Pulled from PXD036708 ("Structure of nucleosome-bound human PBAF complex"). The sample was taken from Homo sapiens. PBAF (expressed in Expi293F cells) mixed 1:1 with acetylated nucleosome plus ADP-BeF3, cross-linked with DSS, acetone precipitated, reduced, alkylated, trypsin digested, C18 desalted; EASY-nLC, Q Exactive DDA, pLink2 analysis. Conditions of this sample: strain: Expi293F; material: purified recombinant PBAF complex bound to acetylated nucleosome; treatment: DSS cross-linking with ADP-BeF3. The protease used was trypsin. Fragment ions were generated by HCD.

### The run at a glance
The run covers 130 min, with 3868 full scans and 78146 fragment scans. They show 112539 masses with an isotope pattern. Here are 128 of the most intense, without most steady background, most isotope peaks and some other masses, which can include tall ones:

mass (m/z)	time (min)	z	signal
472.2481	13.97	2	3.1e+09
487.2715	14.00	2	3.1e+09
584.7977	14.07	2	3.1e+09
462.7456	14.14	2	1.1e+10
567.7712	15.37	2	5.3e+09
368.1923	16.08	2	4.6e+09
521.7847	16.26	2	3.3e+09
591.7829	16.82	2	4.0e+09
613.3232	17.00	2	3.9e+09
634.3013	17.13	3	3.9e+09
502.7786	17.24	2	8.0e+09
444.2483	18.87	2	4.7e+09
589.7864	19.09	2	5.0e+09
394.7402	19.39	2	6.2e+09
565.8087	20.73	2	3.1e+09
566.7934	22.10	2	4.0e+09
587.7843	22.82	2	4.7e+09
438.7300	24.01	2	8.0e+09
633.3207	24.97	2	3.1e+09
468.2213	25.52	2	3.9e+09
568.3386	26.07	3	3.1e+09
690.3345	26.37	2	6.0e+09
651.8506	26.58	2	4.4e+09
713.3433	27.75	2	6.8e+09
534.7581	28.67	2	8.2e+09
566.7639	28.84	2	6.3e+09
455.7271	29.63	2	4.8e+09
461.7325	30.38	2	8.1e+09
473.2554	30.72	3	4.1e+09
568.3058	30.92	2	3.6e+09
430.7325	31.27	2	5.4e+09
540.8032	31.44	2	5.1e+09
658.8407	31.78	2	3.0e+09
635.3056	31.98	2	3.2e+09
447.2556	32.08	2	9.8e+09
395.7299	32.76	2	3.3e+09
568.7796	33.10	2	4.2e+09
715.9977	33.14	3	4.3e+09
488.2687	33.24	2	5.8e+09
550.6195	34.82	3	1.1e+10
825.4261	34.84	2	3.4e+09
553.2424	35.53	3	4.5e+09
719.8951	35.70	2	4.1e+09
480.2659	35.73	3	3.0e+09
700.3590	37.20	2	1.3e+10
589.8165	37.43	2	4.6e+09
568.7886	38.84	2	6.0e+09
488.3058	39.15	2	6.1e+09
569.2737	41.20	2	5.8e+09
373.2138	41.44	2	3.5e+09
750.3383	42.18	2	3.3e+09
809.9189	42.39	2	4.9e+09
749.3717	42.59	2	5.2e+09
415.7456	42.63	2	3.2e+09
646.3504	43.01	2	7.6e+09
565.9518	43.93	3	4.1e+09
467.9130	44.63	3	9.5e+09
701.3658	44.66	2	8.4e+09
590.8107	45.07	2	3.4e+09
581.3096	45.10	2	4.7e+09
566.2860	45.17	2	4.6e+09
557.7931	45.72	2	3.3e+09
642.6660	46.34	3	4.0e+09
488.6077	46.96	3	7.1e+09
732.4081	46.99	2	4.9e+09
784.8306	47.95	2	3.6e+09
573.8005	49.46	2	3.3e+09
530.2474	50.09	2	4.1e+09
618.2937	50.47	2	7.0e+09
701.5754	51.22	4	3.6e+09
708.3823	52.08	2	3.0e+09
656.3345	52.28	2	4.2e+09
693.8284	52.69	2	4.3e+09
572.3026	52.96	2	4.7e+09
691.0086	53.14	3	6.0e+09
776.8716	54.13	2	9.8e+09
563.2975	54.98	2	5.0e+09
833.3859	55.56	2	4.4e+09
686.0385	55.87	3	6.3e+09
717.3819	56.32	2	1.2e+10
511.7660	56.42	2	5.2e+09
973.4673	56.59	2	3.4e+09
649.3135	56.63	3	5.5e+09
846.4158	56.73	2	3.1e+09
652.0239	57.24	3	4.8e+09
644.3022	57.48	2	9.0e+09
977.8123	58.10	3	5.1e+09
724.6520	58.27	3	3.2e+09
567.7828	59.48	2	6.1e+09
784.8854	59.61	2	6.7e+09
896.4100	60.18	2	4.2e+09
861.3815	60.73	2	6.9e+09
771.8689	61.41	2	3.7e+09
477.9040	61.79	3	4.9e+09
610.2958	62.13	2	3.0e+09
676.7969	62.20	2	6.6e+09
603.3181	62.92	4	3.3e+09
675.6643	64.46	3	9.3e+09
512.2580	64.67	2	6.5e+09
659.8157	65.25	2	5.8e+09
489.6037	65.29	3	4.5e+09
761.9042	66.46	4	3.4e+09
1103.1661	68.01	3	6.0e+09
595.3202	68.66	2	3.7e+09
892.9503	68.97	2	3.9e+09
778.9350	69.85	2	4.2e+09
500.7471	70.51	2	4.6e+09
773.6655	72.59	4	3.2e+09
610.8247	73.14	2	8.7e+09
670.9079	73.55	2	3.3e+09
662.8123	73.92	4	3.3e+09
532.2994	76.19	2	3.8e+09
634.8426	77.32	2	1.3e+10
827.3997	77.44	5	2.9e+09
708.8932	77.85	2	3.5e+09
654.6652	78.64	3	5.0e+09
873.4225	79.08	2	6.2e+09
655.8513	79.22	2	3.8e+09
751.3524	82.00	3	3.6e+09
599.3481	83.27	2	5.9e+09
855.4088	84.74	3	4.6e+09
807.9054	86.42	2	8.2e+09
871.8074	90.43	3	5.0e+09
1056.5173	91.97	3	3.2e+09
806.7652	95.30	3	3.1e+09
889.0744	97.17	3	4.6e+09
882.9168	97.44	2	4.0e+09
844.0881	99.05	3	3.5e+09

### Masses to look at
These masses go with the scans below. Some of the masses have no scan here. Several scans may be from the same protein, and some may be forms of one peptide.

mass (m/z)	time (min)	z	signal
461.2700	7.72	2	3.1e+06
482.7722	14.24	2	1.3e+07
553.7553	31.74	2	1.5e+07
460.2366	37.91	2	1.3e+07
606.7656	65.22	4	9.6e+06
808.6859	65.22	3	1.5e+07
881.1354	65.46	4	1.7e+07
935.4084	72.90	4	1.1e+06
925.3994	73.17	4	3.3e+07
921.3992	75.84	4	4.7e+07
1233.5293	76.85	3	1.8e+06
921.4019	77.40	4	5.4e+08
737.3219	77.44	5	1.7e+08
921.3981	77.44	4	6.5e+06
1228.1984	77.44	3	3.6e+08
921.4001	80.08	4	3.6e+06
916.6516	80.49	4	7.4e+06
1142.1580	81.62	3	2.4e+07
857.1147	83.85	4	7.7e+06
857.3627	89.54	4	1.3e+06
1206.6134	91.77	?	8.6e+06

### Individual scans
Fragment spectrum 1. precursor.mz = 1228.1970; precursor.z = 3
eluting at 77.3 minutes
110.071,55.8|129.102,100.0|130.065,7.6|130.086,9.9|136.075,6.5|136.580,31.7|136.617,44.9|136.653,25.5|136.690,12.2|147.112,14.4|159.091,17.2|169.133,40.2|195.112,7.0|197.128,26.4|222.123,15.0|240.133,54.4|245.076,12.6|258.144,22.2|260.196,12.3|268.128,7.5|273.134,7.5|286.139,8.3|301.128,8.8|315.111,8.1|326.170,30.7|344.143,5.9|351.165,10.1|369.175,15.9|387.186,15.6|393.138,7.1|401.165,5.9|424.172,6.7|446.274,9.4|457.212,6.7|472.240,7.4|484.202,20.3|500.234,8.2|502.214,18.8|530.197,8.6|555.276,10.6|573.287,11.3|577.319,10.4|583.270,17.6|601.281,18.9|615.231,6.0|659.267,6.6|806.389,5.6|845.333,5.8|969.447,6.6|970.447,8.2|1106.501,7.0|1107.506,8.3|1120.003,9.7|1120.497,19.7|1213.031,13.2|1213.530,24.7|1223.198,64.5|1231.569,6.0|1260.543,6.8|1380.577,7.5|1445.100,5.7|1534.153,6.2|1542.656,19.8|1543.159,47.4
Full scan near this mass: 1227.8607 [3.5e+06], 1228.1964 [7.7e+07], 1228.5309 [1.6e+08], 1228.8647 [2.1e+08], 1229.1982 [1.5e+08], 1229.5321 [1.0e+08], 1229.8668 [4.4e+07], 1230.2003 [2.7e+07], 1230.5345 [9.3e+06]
Best hit: EKEDVPVEMSN(+0.98)GEPGC(+57.02)HYFEQLHYNDMWLK
Confidence in the match: uncertain, 55%
Runners-up: EKEDVPVEMSNGEPGC(+57.02)HYFEQ(+0.98)LHYNDMWLK (outside chance, 30%)
These differ only in where the modification sits.
Identified fragments for the first candidate: 147.112 y1, 260.196 y2, 446.274 y3, 577.319 y4, 806.389 y6, 969.447 y7, 1106.501 y8, 258.144 b2, 387.186 b3, 502.214 b4, 601.281 b5, 1542.656 b14, 129.102 y1-H2O, 130.086 y1-NH3, 240.133 b2-H2O, 369.175 b3-H2O, 484.202 b4-H2O, 583.270 b5-H2O, 573.287 a5, 315.111 internal-PGC(+57.02), 326.170 internal-PVE, 344.143 internal-EDV, 393.138 internal-YND, 457.212 internal-PVEM, 472.240 internal-KEDV, 530.197 internal-HYND, 615.231 internal-PGC(+57.02)HY, 659.267 internal-PVEMSN(+0.98), 110.071 imm. H, 136.075 imm. Y, 159.091 imm. W, 1107.506 y8 isotope

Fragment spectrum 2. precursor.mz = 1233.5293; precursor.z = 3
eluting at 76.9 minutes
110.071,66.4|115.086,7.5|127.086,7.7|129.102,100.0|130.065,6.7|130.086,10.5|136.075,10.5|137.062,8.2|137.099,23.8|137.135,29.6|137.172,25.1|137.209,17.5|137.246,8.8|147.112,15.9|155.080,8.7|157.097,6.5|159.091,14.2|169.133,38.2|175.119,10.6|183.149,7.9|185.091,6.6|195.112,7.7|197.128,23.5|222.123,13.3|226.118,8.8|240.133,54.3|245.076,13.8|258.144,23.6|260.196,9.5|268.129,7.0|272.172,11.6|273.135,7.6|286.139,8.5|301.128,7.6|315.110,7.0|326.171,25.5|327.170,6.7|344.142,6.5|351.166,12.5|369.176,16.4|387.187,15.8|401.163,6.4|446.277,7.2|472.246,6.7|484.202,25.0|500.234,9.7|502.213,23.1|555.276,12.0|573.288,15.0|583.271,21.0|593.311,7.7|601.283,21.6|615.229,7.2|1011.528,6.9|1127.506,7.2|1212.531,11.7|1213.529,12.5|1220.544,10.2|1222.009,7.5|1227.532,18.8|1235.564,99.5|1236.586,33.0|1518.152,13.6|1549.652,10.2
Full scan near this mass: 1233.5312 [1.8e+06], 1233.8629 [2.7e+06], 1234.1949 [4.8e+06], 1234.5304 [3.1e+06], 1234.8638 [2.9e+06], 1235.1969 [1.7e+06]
Best hit: EKEDVPVEMSN(+0.98)GEPGC(+57.02)HYFEQLHYNDM(+15.99)WLK
Confidence in the match: favoured, 70%
Identified fragments: 147.112 y1, 260.196 y2, 446.277 y3, 593.311 y4, 1127.506 y17 2+, 1549.652 y25 2+, 258.144 b2, 387.187 b3, 502.213 b4, 601.283 b5, 129.102 y1-H2O, 130.086 y1-NH3, 240.133 b2-H2O, 369.176 b3-H2O, 185.091 b3-H2O 2+, 484.202 b4-H2O, 583.271 b5-H2O, 573.288 a5, 1227.532 parent-H2O 3+, 127.086 internal-PG-CO, 155.080 internal-PG, 169.133 internal-VP-CO, 197.128 internal-VP, 245.076 internal-ED, 273.135 internal-HY-CO, 301.128 internal-HY, 315.110 internal-PGC(+57.02), 326.171 internal-PVE, 344.142 internal-EDV, 615.229 internal-PGC(+57.02)HY, 110.071 imm. H, 136.075 imm. Y, 159.091 imm. W

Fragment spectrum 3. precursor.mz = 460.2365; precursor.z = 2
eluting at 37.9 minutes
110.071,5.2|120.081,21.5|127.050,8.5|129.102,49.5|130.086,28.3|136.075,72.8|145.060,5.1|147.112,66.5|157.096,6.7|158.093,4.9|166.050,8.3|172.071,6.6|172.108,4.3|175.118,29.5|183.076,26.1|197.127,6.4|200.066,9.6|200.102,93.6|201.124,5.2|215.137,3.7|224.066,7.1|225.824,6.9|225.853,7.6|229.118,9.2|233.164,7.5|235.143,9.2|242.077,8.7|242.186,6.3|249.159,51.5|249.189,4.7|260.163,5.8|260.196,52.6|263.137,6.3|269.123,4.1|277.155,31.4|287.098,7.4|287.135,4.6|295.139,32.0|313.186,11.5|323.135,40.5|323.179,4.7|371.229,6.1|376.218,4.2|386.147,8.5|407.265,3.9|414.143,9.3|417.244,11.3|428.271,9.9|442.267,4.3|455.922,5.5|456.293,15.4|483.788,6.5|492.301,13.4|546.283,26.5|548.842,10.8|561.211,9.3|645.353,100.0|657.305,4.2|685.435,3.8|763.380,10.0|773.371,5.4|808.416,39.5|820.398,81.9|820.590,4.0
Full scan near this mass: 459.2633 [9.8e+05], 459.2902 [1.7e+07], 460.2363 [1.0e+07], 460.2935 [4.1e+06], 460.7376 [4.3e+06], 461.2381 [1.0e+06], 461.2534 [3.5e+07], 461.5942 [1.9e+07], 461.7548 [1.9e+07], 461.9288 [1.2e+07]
Best hit: VGD(-18.01)C(+57.02)VFIK
Confidence in the match: probable, 90%
Identified fragments: 147.112 y1, 260.196 y2, 407.265 y3, 763.380 y6, 820.398 y7, 157.096 b2, 414.143 b4, 773.371 b7, 130.086 y1-NH3, 242.186 y2-H2O, 129.102 a2, 386.147 a4, 120.081 imm. F

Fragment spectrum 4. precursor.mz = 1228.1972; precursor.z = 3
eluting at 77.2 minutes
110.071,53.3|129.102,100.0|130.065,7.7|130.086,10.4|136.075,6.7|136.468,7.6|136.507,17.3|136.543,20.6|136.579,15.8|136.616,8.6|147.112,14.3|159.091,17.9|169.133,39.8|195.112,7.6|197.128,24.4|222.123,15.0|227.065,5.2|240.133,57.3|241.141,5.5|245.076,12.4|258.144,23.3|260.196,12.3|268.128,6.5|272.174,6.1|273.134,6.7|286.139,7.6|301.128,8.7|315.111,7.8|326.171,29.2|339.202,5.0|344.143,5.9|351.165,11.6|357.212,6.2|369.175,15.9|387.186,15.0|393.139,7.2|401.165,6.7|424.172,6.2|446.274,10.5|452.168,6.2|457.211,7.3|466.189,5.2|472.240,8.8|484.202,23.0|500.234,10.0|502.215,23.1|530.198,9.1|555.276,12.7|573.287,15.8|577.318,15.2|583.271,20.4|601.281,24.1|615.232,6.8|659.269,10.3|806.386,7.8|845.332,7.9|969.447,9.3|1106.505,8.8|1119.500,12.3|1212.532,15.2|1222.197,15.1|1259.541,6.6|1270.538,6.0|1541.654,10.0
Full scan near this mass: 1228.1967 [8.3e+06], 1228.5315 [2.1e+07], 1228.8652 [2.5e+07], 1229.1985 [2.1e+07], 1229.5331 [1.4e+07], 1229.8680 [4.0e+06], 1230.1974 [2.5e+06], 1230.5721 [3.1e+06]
Best hit: EKEDVPVEMSN(+0.98)GEPGC(+57.02)HYFEQLHYNDMWLK
Confidence in the match: probable, 85%
Identified fragments: 147.112 y1, 260.196 y2, 446.274 y3, 577.318 y4, 806.386 y6, 969.447 y7, 1106.505 y8, 1119.500 y17 2+, 1212.532 y19 2+, 1541.654 y25 2+, 258.144 b2, 387.186 b3, 502.215 b4, 601.281 b5, 1259.541 b11, 129.102 y1-H2O, 130.086 y1-NH3, 240.133 b2-H2O, 369.175 b3-H2O, 484.202 b4-H2O, 583.271 b5-H2O, 573.287 a5, 1222.197 parent-H2O 3+, 169.133 internal-VP-CO, 197.128 internal-VP, 227.065 internal-ED-H2O, 245.076 internal-ED, 273.134 internal-HY-CO, 301.128 internal-HY, 315.111 internal-PGC(+57.02), 326.171 internal-PVE, 344.143 internal-EDV, 393.139 internal-YND, 452.168 internal-PGC(+57.02)H, 457.211 internal-PVEM, 472.240 internal-KEDV, 530.198 internal-HYND, 615.232 internal-PGC(+57.02)HY, 659.269 internal-PVEMSN(+0.98), 110.071 imm. H, 136.075 imm. Y, 159.091 imm. W

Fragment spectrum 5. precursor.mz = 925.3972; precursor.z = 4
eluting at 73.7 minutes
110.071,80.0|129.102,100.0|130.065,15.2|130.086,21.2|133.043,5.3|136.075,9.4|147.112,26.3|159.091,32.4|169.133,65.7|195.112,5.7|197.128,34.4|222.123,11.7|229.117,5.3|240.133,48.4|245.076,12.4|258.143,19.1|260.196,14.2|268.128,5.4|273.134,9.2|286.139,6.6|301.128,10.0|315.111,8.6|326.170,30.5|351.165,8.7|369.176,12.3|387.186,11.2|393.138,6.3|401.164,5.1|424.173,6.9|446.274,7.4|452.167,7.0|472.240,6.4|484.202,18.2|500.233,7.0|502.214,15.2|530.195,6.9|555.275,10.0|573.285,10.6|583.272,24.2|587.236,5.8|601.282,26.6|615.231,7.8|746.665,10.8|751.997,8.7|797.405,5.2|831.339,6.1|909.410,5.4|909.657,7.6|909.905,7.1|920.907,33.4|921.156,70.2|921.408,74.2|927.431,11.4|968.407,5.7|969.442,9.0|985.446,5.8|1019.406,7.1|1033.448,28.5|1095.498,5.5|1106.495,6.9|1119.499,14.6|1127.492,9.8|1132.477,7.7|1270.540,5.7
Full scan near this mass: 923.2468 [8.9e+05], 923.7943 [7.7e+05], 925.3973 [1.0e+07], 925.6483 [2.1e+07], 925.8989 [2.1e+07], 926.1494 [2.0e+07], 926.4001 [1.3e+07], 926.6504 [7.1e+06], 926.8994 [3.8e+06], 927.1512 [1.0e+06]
Against scan 4, this peptide measures about 15.99 Da heavier. The peaks in common include that scan's b4, b5, y1, y2, y3, y7, y8 and y17 2+.
Best hit: EKEDVPVEM(+15.99)SN(+0.98)GEPGC(+57.02)HYFEQLHYNDMWLK
Confidence in the match: uncertain, 50%
Runners-up: EKEDVPVEMSN(+0.98)GEPGC(+57.02)HYFEQLHYNDM(+15.99)WLK (outside chance, 5%)
These differ only in where the modification sits.
Identified fragments for the first candidate: 147.112 y1, 260.196 y2, 446.274 y3, 969.442 y7, 1106.495 y8, 1119.499 y17 2+, 746.665 y17 3+, 1033.448 y25 3+, 258.143 b2, 387.186 b3, 502.214 b4, 601.282 b5, 797.405 b7, 129.102 y1-H2O, 130.086 y1-NH3, 240.133 b2-H2O, 369.176 b3-H2O, 484.202 b4-H2O, 583.272 b5-H2O, 909.410 b8-NH3, 573.285 a5, 920.907 parent-H2O 4+, 169.133 internal-VP-CO, 197.128 internal-VP, 229.117 internal-VE, 245.076 internal-ED, 273.134 internal-HY-CO, 301.128 internal-HY, 315.111 internal-PGC(+57.02), 326.170 internal-PVE, 393.138 internal-YND, 452.167 internal-PGC(+57.02)H, 472.240 internal-KEDV, 530.195 internal-HYND, 615.231 internal-PGC(+57.02)HY, 110.071 imm. H, 133.043 imm. C(cam), 136.075 imm. Y, 159.091 imm. W, 921.156 parent-H2O 4+ isotope, 921.408 parent-H2O 4+ 2nd isotope

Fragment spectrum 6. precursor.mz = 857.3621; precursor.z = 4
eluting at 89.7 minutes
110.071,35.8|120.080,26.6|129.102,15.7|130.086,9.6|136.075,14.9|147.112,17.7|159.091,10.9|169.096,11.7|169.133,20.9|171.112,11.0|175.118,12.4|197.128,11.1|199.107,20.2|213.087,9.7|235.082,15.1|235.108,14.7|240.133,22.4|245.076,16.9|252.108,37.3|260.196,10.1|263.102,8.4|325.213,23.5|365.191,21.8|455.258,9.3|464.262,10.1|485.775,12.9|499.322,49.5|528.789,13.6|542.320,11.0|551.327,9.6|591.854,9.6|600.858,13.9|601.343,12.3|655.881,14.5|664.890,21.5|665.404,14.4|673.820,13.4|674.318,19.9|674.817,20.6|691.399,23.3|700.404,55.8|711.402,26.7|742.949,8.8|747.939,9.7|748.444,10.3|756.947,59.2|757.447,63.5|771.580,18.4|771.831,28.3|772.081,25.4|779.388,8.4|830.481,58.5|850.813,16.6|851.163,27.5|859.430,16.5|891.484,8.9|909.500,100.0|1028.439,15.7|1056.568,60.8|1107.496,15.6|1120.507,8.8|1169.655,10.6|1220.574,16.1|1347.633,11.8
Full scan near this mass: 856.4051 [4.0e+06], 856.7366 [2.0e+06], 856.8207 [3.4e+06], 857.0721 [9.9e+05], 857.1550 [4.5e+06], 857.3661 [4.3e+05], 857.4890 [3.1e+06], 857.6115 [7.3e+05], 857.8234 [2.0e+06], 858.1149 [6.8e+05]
Best hit: EDVPVEMSNGEPGC(+57.02)HYFEQLHYN(+0.98)DMWLK at M+1
Confidence in the match: uncertain, 55%
Identified fragments: 147.112 y1, 260.196 y2, 1107.496 y8, 1220.574 y9, 674.817 y10 2+, 245.076 b2, 129.102 y1-H2O, 130.086 y1-NH3, 110.071 imm. H, 120.080 imm. F, 136.075 imm. Y, 159.091 imm. W

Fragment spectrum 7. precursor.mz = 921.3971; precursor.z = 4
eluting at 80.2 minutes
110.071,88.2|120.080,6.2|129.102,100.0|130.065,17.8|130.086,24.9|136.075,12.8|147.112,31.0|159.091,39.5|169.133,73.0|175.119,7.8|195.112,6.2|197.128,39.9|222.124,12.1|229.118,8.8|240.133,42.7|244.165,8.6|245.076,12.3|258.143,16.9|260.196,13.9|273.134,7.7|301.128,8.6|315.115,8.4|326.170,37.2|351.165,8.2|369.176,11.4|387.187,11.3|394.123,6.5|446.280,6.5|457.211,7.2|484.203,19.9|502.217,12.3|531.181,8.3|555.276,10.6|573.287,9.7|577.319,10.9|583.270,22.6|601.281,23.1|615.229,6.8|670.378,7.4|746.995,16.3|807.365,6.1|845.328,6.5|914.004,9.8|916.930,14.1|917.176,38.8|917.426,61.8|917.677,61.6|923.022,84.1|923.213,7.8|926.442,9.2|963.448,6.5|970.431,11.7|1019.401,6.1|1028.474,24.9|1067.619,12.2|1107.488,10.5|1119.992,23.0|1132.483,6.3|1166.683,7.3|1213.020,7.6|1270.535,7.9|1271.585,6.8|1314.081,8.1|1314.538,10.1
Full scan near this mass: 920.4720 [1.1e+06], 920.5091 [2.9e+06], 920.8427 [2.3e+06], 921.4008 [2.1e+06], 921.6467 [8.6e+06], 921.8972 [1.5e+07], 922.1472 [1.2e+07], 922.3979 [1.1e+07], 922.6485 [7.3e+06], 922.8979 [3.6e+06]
The same neutral mass as scan 4, at another charge, but 3 min later. A modification may sit on another residue here, which would move the fragments between the two sites. Recurring here: scan 4's b2, b3, b4, b5, y1, y2, y3 and y4.
Best hit: EKEDVPVEMSNGEPGC(+57.02)HYFEQLHYN(+0.98)DMWLK
Confidence in the match: probable, 85%
Identified fragments: 147.112 y1, 260.196 y2, 446.280 y3, 577.319 y4, 807.365 y6, 970.431 y7, 1107.488 y8, 1119.992 y17 2+, 746.995 y17 3+, 1213.020 y19 2+, 258.143 b2, 387.187 b3, 502.217 b4, 601.281 b5, 926.442 b8, 129.102 y1-H2O, 130.086 y1-NH3, 240.133 b2-H2O, 369.176 b3-H2O, 484.203 b4-H2O, 583.270 b5-H2O, 573.287 a5, 326.170 internal-PVE, 394.123 internal-YN(+0.98)D, 457.211 internal-PVEM, 531.181 internal-HYN(+0.98)D, 615.229 internal-PGC(+57.02)HY, 110.071 imm. H, 120.080 imm. F, 136.075 imm. Y, 159.091 imm. W

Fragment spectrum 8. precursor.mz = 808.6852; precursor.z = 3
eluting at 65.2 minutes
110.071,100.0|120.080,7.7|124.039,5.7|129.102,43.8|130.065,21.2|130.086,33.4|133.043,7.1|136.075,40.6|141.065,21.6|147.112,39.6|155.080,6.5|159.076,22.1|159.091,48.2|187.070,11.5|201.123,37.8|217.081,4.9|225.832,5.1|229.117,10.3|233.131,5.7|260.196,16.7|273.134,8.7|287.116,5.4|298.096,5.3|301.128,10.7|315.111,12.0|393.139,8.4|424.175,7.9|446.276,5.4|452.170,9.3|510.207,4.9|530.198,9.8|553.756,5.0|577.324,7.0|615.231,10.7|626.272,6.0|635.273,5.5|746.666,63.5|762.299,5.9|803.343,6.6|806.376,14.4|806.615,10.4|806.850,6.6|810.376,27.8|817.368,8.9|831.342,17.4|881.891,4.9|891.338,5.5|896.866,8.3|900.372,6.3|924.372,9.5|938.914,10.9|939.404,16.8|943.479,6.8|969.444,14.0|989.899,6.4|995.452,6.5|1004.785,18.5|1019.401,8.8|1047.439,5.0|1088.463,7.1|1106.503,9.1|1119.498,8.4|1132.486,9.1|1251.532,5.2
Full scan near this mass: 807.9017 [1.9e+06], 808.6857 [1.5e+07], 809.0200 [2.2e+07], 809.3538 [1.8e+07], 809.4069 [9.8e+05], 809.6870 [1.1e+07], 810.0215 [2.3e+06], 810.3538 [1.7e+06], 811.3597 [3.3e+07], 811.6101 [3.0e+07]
Against scan 7, the neutral mass is about 1258.53 Da lighter. Shared peaks include scan 7's y1, y2, y3 and y4.
Best hit: GEPGC(+57.02)HYFEQLHYNDMWLK
Confidence in the match: probable, 90%
Identified fragments: 147.112 y1, 260.196 y2, 446.276 y3, 577.324 y4, 806.376 y6, 969.444 y7, 1106.503 y8, 553.756 y8 2+, 1119.498 y17 2+, 746.666 y17 3+, 187.070 b2, 924.372 b15 2+, 989.899 b16 2+, 129.102 y1-H2O, 130.086 y1-NH3, 530.198 b9-H2O 2+, 159.076 a2, 155.080 internal-PG, 273.134 internal-HY-CO, 298.096 internal-C(+57.02)H, 301.128 internal-HY, 315.111 internal-PGC(+57.02), 393.139 internal-YND, 452.170 internal-PGC(+57.02)H, 615.231 internal-PGC(+57.02)HY, 762.299 internal-PGC(+57.02)HYF, 110.071 imm. H, 120.080 imm. F, 133.043 imm. C(cam), 136.075 imm. Y, 159.091 imm. W

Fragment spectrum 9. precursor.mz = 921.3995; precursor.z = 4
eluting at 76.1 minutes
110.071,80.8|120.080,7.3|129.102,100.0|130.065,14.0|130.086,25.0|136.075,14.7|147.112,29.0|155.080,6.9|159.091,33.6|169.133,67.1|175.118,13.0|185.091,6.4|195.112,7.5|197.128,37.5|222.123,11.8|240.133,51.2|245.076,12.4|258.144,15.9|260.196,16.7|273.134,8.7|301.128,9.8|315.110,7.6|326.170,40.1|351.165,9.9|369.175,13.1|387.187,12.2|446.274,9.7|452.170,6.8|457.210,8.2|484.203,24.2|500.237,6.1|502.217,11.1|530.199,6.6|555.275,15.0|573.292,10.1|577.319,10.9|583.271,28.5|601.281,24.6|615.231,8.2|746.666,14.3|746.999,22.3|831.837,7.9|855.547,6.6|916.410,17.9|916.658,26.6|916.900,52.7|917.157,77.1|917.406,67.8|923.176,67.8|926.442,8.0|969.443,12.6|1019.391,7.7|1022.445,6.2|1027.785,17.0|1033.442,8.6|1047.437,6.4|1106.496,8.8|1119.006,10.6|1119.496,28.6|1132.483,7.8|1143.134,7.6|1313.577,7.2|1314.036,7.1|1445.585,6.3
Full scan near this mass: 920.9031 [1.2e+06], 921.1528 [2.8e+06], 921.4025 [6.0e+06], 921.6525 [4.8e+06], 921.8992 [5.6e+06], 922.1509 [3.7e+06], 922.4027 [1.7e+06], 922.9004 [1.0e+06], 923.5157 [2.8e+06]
Same neutral mass as scan 4, in a different charge state. The peaks in common include scan 4's b5, y1, y2, y3, y4, y7, y8 and y17 2+.
Best hit: EKEDVPVEMSN(+0.98)GEPGC(+57.02)HYFEQLHYNDMWLK
Confidence in the match: favoured, 80%
Identified fragments: 147.112 y1, 260.196 y2, 446.274 y3, 577.319 y4, 969.443 y7, 1106.496 y8, 1119.496 y17 2+, 746.666 y17 3+, 258.144 b2, 387.187 b3, 502.217 b4, 601.281 b5, 926.442 b8, 129.102 y1-H2O, 130.086 y1-NH3, 1033.442 y15-H2O 2+, 240.133 b2-H2O, 369.175 b3-H2O, 185.091 b3-H2O 2+, 484.203 b4-H2O, 583.271 b5-H2O, 916.900 parent-H2O 4+, 155.080 internal-PG, 169.133 internal-VP-CO, 197.128 internal-VP, 245.076 internal-ED, 273.134 internal-HY-CO, 301.128 internal-HY, 315.110 internal-PGC(+57.02), 326.170 internal-PVE, 452.170 internal-PGC(+57.02)H, 457.210 internal-PVEM, 530.199 internal-HYND, 615.231 internal-PGC(+57.02)HY, 110.071 imm. H, 120.080 imm. F, 136.075 imm. Y, 159.091 imm. W, 746.999 y17 3+ isotope, 917.157 parent-H2O 4+ isotope, 917.406 parent-H2O 4+ 2nd isotope

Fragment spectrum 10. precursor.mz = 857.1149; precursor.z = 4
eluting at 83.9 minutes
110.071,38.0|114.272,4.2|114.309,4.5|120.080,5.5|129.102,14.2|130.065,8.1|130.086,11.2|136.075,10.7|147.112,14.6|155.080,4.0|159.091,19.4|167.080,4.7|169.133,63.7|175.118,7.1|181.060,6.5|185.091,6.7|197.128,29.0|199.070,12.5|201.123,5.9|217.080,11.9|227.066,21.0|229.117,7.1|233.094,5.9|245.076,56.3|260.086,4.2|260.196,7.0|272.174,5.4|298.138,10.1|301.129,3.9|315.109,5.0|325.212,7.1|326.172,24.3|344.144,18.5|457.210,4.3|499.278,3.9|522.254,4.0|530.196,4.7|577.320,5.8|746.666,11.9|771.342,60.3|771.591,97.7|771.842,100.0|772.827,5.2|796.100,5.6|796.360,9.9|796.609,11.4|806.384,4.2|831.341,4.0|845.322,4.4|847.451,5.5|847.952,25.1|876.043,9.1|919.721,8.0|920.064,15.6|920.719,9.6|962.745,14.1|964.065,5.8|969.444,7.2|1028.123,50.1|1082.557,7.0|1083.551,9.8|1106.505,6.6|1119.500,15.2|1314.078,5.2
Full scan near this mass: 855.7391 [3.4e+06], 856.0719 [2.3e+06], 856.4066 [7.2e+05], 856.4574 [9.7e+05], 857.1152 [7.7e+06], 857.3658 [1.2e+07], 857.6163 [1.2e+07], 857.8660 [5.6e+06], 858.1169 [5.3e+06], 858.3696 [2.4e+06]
Compared with scan 7, this peptide measures about 257.13 Da lighter. Shared peaks include that scan's y1, y2 and y4. Shifted by that mass: scan 7's b5 to 344.144 (b3 here).
Best hit: EDVPVEMSN(+0.98)GEPGC(+57.02)HYFEQLHYNDMWLK
Confidence in the match: favoured, 80%
Identified fragments: 147.112 y1, 260.196 y2, 577.320 y4, 806.384 y6, 969.444 y7, 1106.505 y8, 1119.500 y17 2+, 746.666 y17 3+, 876.043 y21 3+, 919.721 y22 3+, 796.100 y26 4+, 245.076 b2, 344.144 b3, 129.102 y1-H2O, 130.086 y1-NH3, 227.066 b2-H2O, 522.254 b5-H2O, 217.080 a2, 260.086 internal-SN(+0.98)G, 315.109 internal-PGC(+57.02), 326.172 internal-PVE, 457.210 internal-PVEM, 530.196 internal-HYND, 110.071 imm. H, 120.080 imm. F, 136.075 imm. Y, 159.091 imm. W

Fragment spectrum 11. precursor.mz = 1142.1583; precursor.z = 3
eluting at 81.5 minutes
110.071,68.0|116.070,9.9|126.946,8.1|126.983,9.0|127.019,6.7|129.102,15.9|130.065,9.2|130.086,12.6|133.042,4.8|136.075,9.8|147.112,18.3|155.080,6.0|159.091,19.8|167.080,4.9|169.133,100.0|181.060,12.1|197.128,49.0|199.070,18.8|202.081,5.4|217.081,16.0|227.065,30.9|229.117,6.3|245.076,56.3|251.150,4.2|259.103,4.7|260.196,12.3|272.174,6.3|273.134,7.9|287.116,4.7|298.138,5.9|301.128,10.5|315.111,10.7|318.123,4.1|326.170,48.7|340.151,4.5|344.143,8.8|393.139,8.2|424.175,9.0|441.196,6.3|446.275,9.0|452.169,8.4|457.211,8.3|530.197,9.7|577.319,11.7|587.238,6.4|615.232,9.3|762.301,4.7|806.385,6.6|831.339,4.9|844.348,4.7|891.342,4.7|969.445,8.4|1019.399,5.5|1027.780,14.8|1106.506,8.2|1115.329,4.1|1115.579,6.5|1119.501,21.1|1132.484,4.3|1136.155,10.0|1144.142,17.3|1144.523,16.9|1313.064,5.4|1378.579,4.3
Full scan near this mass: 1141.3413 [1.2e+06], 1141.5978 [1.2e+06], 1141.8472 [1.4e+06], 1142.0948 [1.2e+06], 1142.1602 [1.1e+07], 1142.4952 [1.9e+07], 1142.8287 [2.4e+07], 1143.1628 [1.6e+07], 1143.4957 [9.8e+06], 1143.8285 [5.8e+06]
Relative to scan 8, this peptide measures about 1000.42 Da heavier. The peaks in common include scan 8's y1, y2, y3, y4, y6, y7, y8 and y17 2+.
Best hit: EDVPVEMSNGEPGC(+57.02)HYFEQLHYNDMWLK
Confidence in the match: probable, 90%
Identified fragments: 147.112 y1, 260.196 y2, 446.275 y3, 577.319 y4, 806.385 y6, 969.445 y7, 1106.506 y8, 1119.501 y17 2+, 1313.064 y21 2+, 1378.579 y22 2+, 1027.780 y25 3+, 245.076 b2, 344.143 b3, 441.196 b4, 129.102 y1-H2O, 130.086 y1-NH3, 227.065 b2-H2O, 217.081 a2, 1136.155 parent-H2O 3+, 259.103 internal-SNG, 315.111 internal-PGC(+57.02), 326.170 internal-PVE, 393.139 internal-YND, 452.169 internal-PGC(+57.02)H, 457.211 internal-PVEM, 530.197 internal-HYND, 615.232 internal-PGC(+57.02)HY, 762.301 internal-PGC(+57.02)HYF, 110.071 imm. H, 133.042 imm. C(cam), 136.075 imm. Y, 159.091 imm. W

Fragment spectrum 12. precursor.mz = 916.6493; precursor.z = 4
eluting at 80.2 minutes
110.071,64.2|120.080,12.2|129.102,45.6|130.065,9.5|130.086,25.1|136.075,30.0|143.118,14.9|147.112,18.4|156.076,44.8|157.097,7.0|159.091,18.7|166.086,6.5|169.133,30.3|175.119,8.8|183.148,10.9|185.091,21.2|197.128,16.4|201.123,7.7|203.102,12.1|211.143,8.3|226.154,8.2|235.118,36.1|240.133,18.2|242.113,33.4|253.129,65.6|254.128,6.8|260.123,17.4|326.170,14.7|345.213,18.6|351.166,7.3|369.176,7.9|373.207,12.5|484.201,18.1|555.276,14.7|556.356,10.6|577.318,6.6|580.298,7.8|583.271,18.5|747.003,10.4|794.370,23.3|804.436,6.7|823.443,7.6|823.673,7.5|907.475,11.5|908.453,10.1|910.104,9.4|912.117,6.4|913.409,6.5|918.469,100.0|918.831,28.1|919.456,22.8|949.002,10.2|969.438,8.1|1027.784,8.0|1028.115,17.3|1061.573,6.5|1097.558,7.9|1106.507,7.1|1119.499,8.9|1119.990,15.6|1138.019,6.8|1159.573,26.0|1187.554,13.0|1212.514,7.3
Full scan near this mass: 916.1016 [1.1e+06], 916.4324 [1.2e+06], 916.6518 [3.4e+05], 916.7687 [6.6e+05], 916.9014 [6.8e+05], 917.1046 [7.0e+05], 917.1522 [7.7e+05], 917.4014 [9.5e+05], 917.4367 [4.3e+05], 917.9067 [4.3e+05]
Best hit: not identified

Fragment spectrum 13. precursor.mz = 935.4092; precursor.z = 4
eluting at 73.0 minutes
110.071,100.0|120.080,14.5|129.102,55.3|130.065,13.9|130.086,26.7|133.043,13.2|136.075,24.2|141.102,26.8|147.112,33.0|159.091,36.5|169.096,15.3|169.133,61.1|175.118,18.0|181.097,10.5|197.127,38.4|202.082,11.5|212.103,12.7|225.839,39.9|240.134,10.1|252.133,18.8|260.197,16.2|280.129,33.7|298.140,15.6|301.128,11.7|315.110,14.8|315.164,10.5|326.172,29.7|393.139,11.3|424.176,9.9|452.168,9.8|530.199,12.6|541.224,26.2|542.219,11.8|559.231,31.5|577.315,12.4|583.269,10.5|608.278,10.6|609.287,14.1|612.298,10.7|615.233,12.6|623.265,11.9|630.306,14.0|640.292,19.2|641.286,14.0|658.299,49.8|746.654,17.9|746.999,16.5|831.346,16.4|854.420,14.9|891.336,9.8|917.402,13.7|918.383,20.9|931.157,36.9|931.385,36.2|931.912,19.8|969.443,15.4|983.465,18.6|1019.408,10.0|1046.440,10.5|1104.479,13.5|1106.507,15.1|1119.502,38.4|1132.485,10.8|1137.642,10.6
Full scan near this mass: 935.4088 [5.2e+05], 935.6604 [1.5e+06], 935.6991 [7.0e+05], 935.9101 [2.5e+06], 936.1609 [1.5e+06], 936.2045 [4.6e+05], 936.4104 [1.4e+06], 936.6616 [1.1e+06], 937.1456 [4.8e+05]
Best hit: (+57.02)-EKEDVPVEMSNGEPGC(+57.02)HYFEQLHYNDMWLK
Confidence in the match: outside chance, 15%
Runners-up: EK(+57.02)EDVPVEMSNGEPGC(+57.02)HYFEQLHYNDMWLK (outside chance, 15%)
These differ only in where the modification sits.
Identified fragments for the first candidate: 147.112 y1, 260.197 y2, 577.315 y4, 969.443 y7, 1106.507 y8, 1119.502 y17 2+, 746.654 y17 3+, 315.164 b2, 559.231 b4, 658.299 b5, 854.420 b7, 983.465 b8, 129.102 y1-H2O, 130.086 y1-NH3, 298.140 b2-NH3, 541.224 b4-H2O, 640.292 b5-H2O, 641.286 b5-NH3, 630.306 a5, 931.157 parent-NH3 4+, 169.133 internal-VP-CO, 197.127 internal-VP, 202.082 internal-SN, 301.128 internal-HY, 315.110 internal-PGC(+57.02), 326.172 internal-PVE, 393.139 internal-YND, 452.168 internal-PGC(+57.02)H, 530.199 internal-HYND, 615.233 internal-PGC(+57.02)HY, 110.071 imm. H, 120.080 imm. F, 133.043 imm. C(cam), 136.075 imm. Y, 159.091 imm. W

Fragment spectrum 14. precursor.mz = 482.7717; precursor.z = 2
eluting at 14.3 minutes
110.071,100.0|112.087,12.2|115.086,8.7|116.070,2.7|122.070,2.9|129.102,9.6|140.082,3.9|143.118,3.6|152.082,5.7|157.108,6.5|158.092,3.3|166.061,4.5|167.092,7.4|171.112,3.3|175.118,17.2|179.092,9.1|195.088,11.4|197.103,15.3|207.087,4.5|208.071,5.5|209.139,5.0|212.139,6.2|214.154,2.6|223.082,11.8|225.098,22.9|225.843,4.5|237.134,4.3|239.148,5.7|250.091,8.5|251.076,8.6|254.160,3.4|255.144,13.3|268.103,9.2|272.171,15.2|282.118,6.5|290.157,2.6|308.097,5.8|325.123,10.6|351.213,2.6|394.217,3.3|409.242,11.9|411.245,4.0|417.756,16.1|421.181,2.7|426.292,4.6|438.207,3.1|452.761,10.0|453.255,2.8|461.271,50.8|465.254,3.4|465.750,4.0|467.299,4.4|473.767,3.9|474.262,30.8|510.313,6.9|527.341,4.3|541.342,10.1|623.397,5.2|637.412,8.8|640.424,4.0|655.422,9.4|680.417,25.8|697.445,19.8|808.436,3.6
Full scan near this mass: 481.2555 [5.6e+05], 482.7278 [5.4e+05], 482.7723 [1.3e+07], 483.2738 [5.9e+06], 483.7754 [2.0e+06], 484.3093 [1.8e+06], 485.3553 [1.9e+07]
Best hit: (+43.01)-SHGLVRPR
Confidence in the match: probable, 90%
Identified fragments: 175.118 y1, 272.171 y2, 527.341 y4, 640.424 y5, 697.445 y6, 417.756 y7 2+, 268.103 b2, 325.123 b3, 438.207 b4, 157.108 y1-H2O, 158.092 y1-NH3, 254.160 y2-H2O, 255.144 y2-NH3, 411.245 y3-NH3, 510.313 y4-NH3, 623.397 y5-NH3, 680.417 y6-NH3, 409.242 y7-NH3 2+, 250.091 b2-H2O, 473.767 parent-H2O 2+, 474.262 parent-NH3 2+, 143.118 internal-GL-CO, 167.092 internal-HG-CO, 171.112 internal-GL, 195.088 internal-HG, 110.071 imm. H, 112.087 imm. R-NH3

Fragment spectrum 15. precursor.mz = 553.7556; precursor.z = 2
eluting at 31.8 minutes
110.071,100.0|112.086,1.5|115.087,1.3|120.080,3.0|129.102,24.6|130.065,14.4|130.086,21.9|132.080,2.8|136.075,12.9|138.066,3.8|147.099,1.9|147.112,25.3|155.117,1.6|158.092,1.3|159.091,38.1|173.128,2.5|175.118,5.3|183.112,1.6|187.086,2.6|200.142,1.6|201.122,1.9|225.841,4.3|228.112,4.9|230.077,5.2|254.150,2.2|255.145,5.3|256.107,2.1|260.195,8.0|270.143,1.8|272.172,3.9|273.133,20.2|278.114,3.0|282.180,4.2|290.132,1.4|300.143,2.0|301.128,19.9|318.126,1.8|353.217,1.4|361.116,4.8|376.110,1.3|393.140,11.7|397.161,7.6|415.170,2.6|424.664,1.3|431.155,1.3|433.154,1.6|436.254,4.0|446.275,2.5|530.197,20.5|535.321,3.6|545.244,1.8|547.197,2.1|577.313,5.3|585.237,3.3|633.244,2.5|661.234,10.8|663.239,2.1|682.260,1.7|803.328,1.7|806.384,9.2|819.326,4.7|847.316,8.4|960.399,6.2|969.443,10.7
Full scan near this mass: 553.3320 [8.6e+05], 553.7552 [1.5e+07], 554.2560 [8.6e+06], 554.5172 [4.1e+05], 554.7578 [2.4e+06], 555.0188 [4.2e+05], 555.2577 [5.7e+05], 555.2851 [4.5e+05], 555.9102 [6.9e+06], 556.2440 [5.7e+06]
Against scan 8, the neutral mass is about 1317.54 Da lighter. Recurring here: scan 8's y1, y2, y3, y4, y6 and y7.
Best hit: HYNDMWLK
Confidence in the match: secure, 99%
Identified fragments: 147.112 y1, 260.195 y2, 446.275 y3, 577.313 y4, 806.384 y6, 969.443 y7, 301.128 b2, 415.170 b3, 530.197 b4, 661.234 b5, 847.316 b6, 960.399 b7, 129.102 y1-H2O, 130.086 y1-NH3, 397.161 b3-H2O, 273.133 a2, 633.244 a5, 545.244 parent-NH3 2+, 230.077 internal-ND, 278.114 internal-YN, 290.132 internal-MW-CO, 318.126 internal-MW, 361.116 internal-NDM, 393.140 internal-YND, 433.154 internal-DMW, 547.197 internal-NDMW, 110.071 imm. H, 136.075 imm. Y, 159.091 imm. W

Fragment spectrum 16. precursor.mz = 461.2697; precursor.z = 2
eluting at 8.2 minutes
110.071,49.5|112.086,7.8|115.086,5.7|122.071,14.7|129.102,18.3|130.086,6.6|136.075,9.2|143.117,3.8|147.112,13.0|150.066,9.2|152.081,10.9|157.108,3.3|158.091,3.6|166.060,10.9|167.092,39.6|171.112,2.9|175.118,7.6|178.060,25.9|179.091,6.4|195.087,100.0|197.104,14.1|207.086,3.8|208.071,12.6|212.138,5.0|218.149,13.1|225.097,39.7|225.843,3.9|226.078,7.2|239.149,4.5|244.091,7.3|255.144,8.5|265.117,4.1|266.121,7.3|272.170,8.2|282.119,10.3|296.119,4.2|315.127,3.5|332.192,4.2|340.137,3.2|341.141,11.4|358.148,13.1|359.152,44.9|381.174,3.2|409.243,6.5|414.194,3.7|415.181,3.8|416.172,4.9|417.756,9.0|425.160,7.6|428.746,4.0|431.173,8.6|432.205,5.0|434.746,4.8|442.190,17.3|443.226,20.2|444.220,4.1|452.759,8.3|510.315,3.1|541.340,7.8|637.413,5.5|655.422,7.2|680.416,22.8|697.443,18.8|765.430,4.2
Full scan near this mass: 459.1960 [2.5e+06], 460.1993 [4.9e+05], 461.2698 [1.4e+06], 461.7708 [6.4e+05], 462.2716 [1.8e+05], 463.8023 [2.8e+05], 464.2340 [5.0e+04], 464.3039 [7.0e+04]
Against scan 14, the neutral mass is about 43.00 Da lighter. Shared peaks include that scan's y1, y2, y6 and y7 2+. Shifted by that mass: that scan's b2 to 225.097, b3 to 282.119.
Best hit: SHGLVRPR
Confidence in the match: secure, 99%
Identified fragments: 175.118 y1, 272.170 y2, 697.443 y6, 417.756 y7 2+, 225.097 b2, 282.119 b3, 157.108 y1-H2O, 158.091 y1-NH3, 255.144 y2-NH3, 510.315 y4-NH3, 680.416 y6-NH3, 409.243 y7-NH3 2+, 207.086 b2-H2O, 197.104 a2, 452.759 parent-NH3 2+, 110.071 imm. H, 112.086 imm. R-NH3

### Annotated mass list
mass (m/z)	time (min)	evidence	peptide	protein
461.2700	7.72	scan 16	SHGLVRPR	PBRM1
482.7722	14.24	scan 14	(+43.01)-SHGLVRPR	PBRM1
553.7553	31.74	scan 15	HYNDMWLK	PBRM1
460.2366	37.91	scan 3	VGD(-18.01)C(+57.02)VFIK	PBRM1
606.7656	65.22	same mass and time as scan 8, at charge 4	GEPGC(+57.02)HYFEQLHYNDMWLK	PBRM1
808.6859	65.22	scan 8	GEPGC(+57.02)HYFEQLHYNDMWLK	PBRM1
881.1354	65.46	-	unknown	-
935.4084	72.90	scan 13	(+57.02)-EKEDVPVEMSNGEPGC(+57.02)HYFEQLHYNDMWLK (only a guess)	PBRM1, if the peptide is right
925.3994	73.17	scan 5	EKEDVPVEM(+15.99)SN(+0.98)GEPGC(+57.02)HYFEQLHYNDMWLK (uncertain)	PBRM1, if the peptide is right
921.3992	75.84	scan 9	EKEDVPVEMSN(+0.98)GEPGC(+57.02)HYFEQLHYNDMWLK (uncertain)	PBRM1, if the peptide is right
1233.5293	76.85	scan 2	EKEDVPVEMSN(+0.98)GEPGC(+57.02)HYFEQLHYNDM(+15.99)WLK (uncertain)	PBRM1, if the peptide is right
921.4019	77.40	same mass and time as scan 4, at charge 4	EKEDVPVEMSN(+0.98)GEPGC(+57.02)HYFEQLHYNDMWLK	PBRM1
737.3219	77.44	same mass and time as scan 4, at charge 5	EKEDVPVEMSN(+0.98)GEPGC(+57.02)HYFEQLHYNDMWLK	PBRM1
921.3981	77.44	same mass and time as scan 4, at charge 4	EKEDVPVEMSN(+0.98)GEPGC(+57.02)HYFEQLHYNDMWLK	PBRM1
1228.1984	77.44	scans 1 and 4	EKEDVPVEMSN(+0.98)GEPGC(+57.02)HYFEQLHYNDMWLK	PBRM1
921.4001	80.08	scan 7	EKEDVPVEMSNGEPGC(+57.02)HYFEQLHYN(+0.98)DMWLK	PBRM1
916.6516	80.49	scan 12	unknown	-
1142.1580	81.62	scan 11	EDVPVEMSNGEPGC(+57.02)HYFEQLHYNDMWLK	PBRM1
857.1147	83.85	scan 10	EDVPVEMSN(+0.98)GEPGC(+57.02)HYFEQLHYNDMWLK (uncertain)	PBRM1, if the peptide is right
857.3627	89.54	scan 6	EDVPVEMSNGEPGC(+57.02)HYFEQLHYN(+0.98)DMWLK at M+1 (uncertain)	PBRM1, if the peptide is right
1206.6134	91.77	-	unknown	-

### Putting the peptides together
- Scans 1, 3, 4, 7, 8, 11, 14, 15 and 16: 6 peptides of Protein polybromo-1 (PBRM1, Q86U86). These scans cover residues 1130-1175 of its 1689 residues. Scans 2, 5, 6, 9, 10 and 13 may belong here too.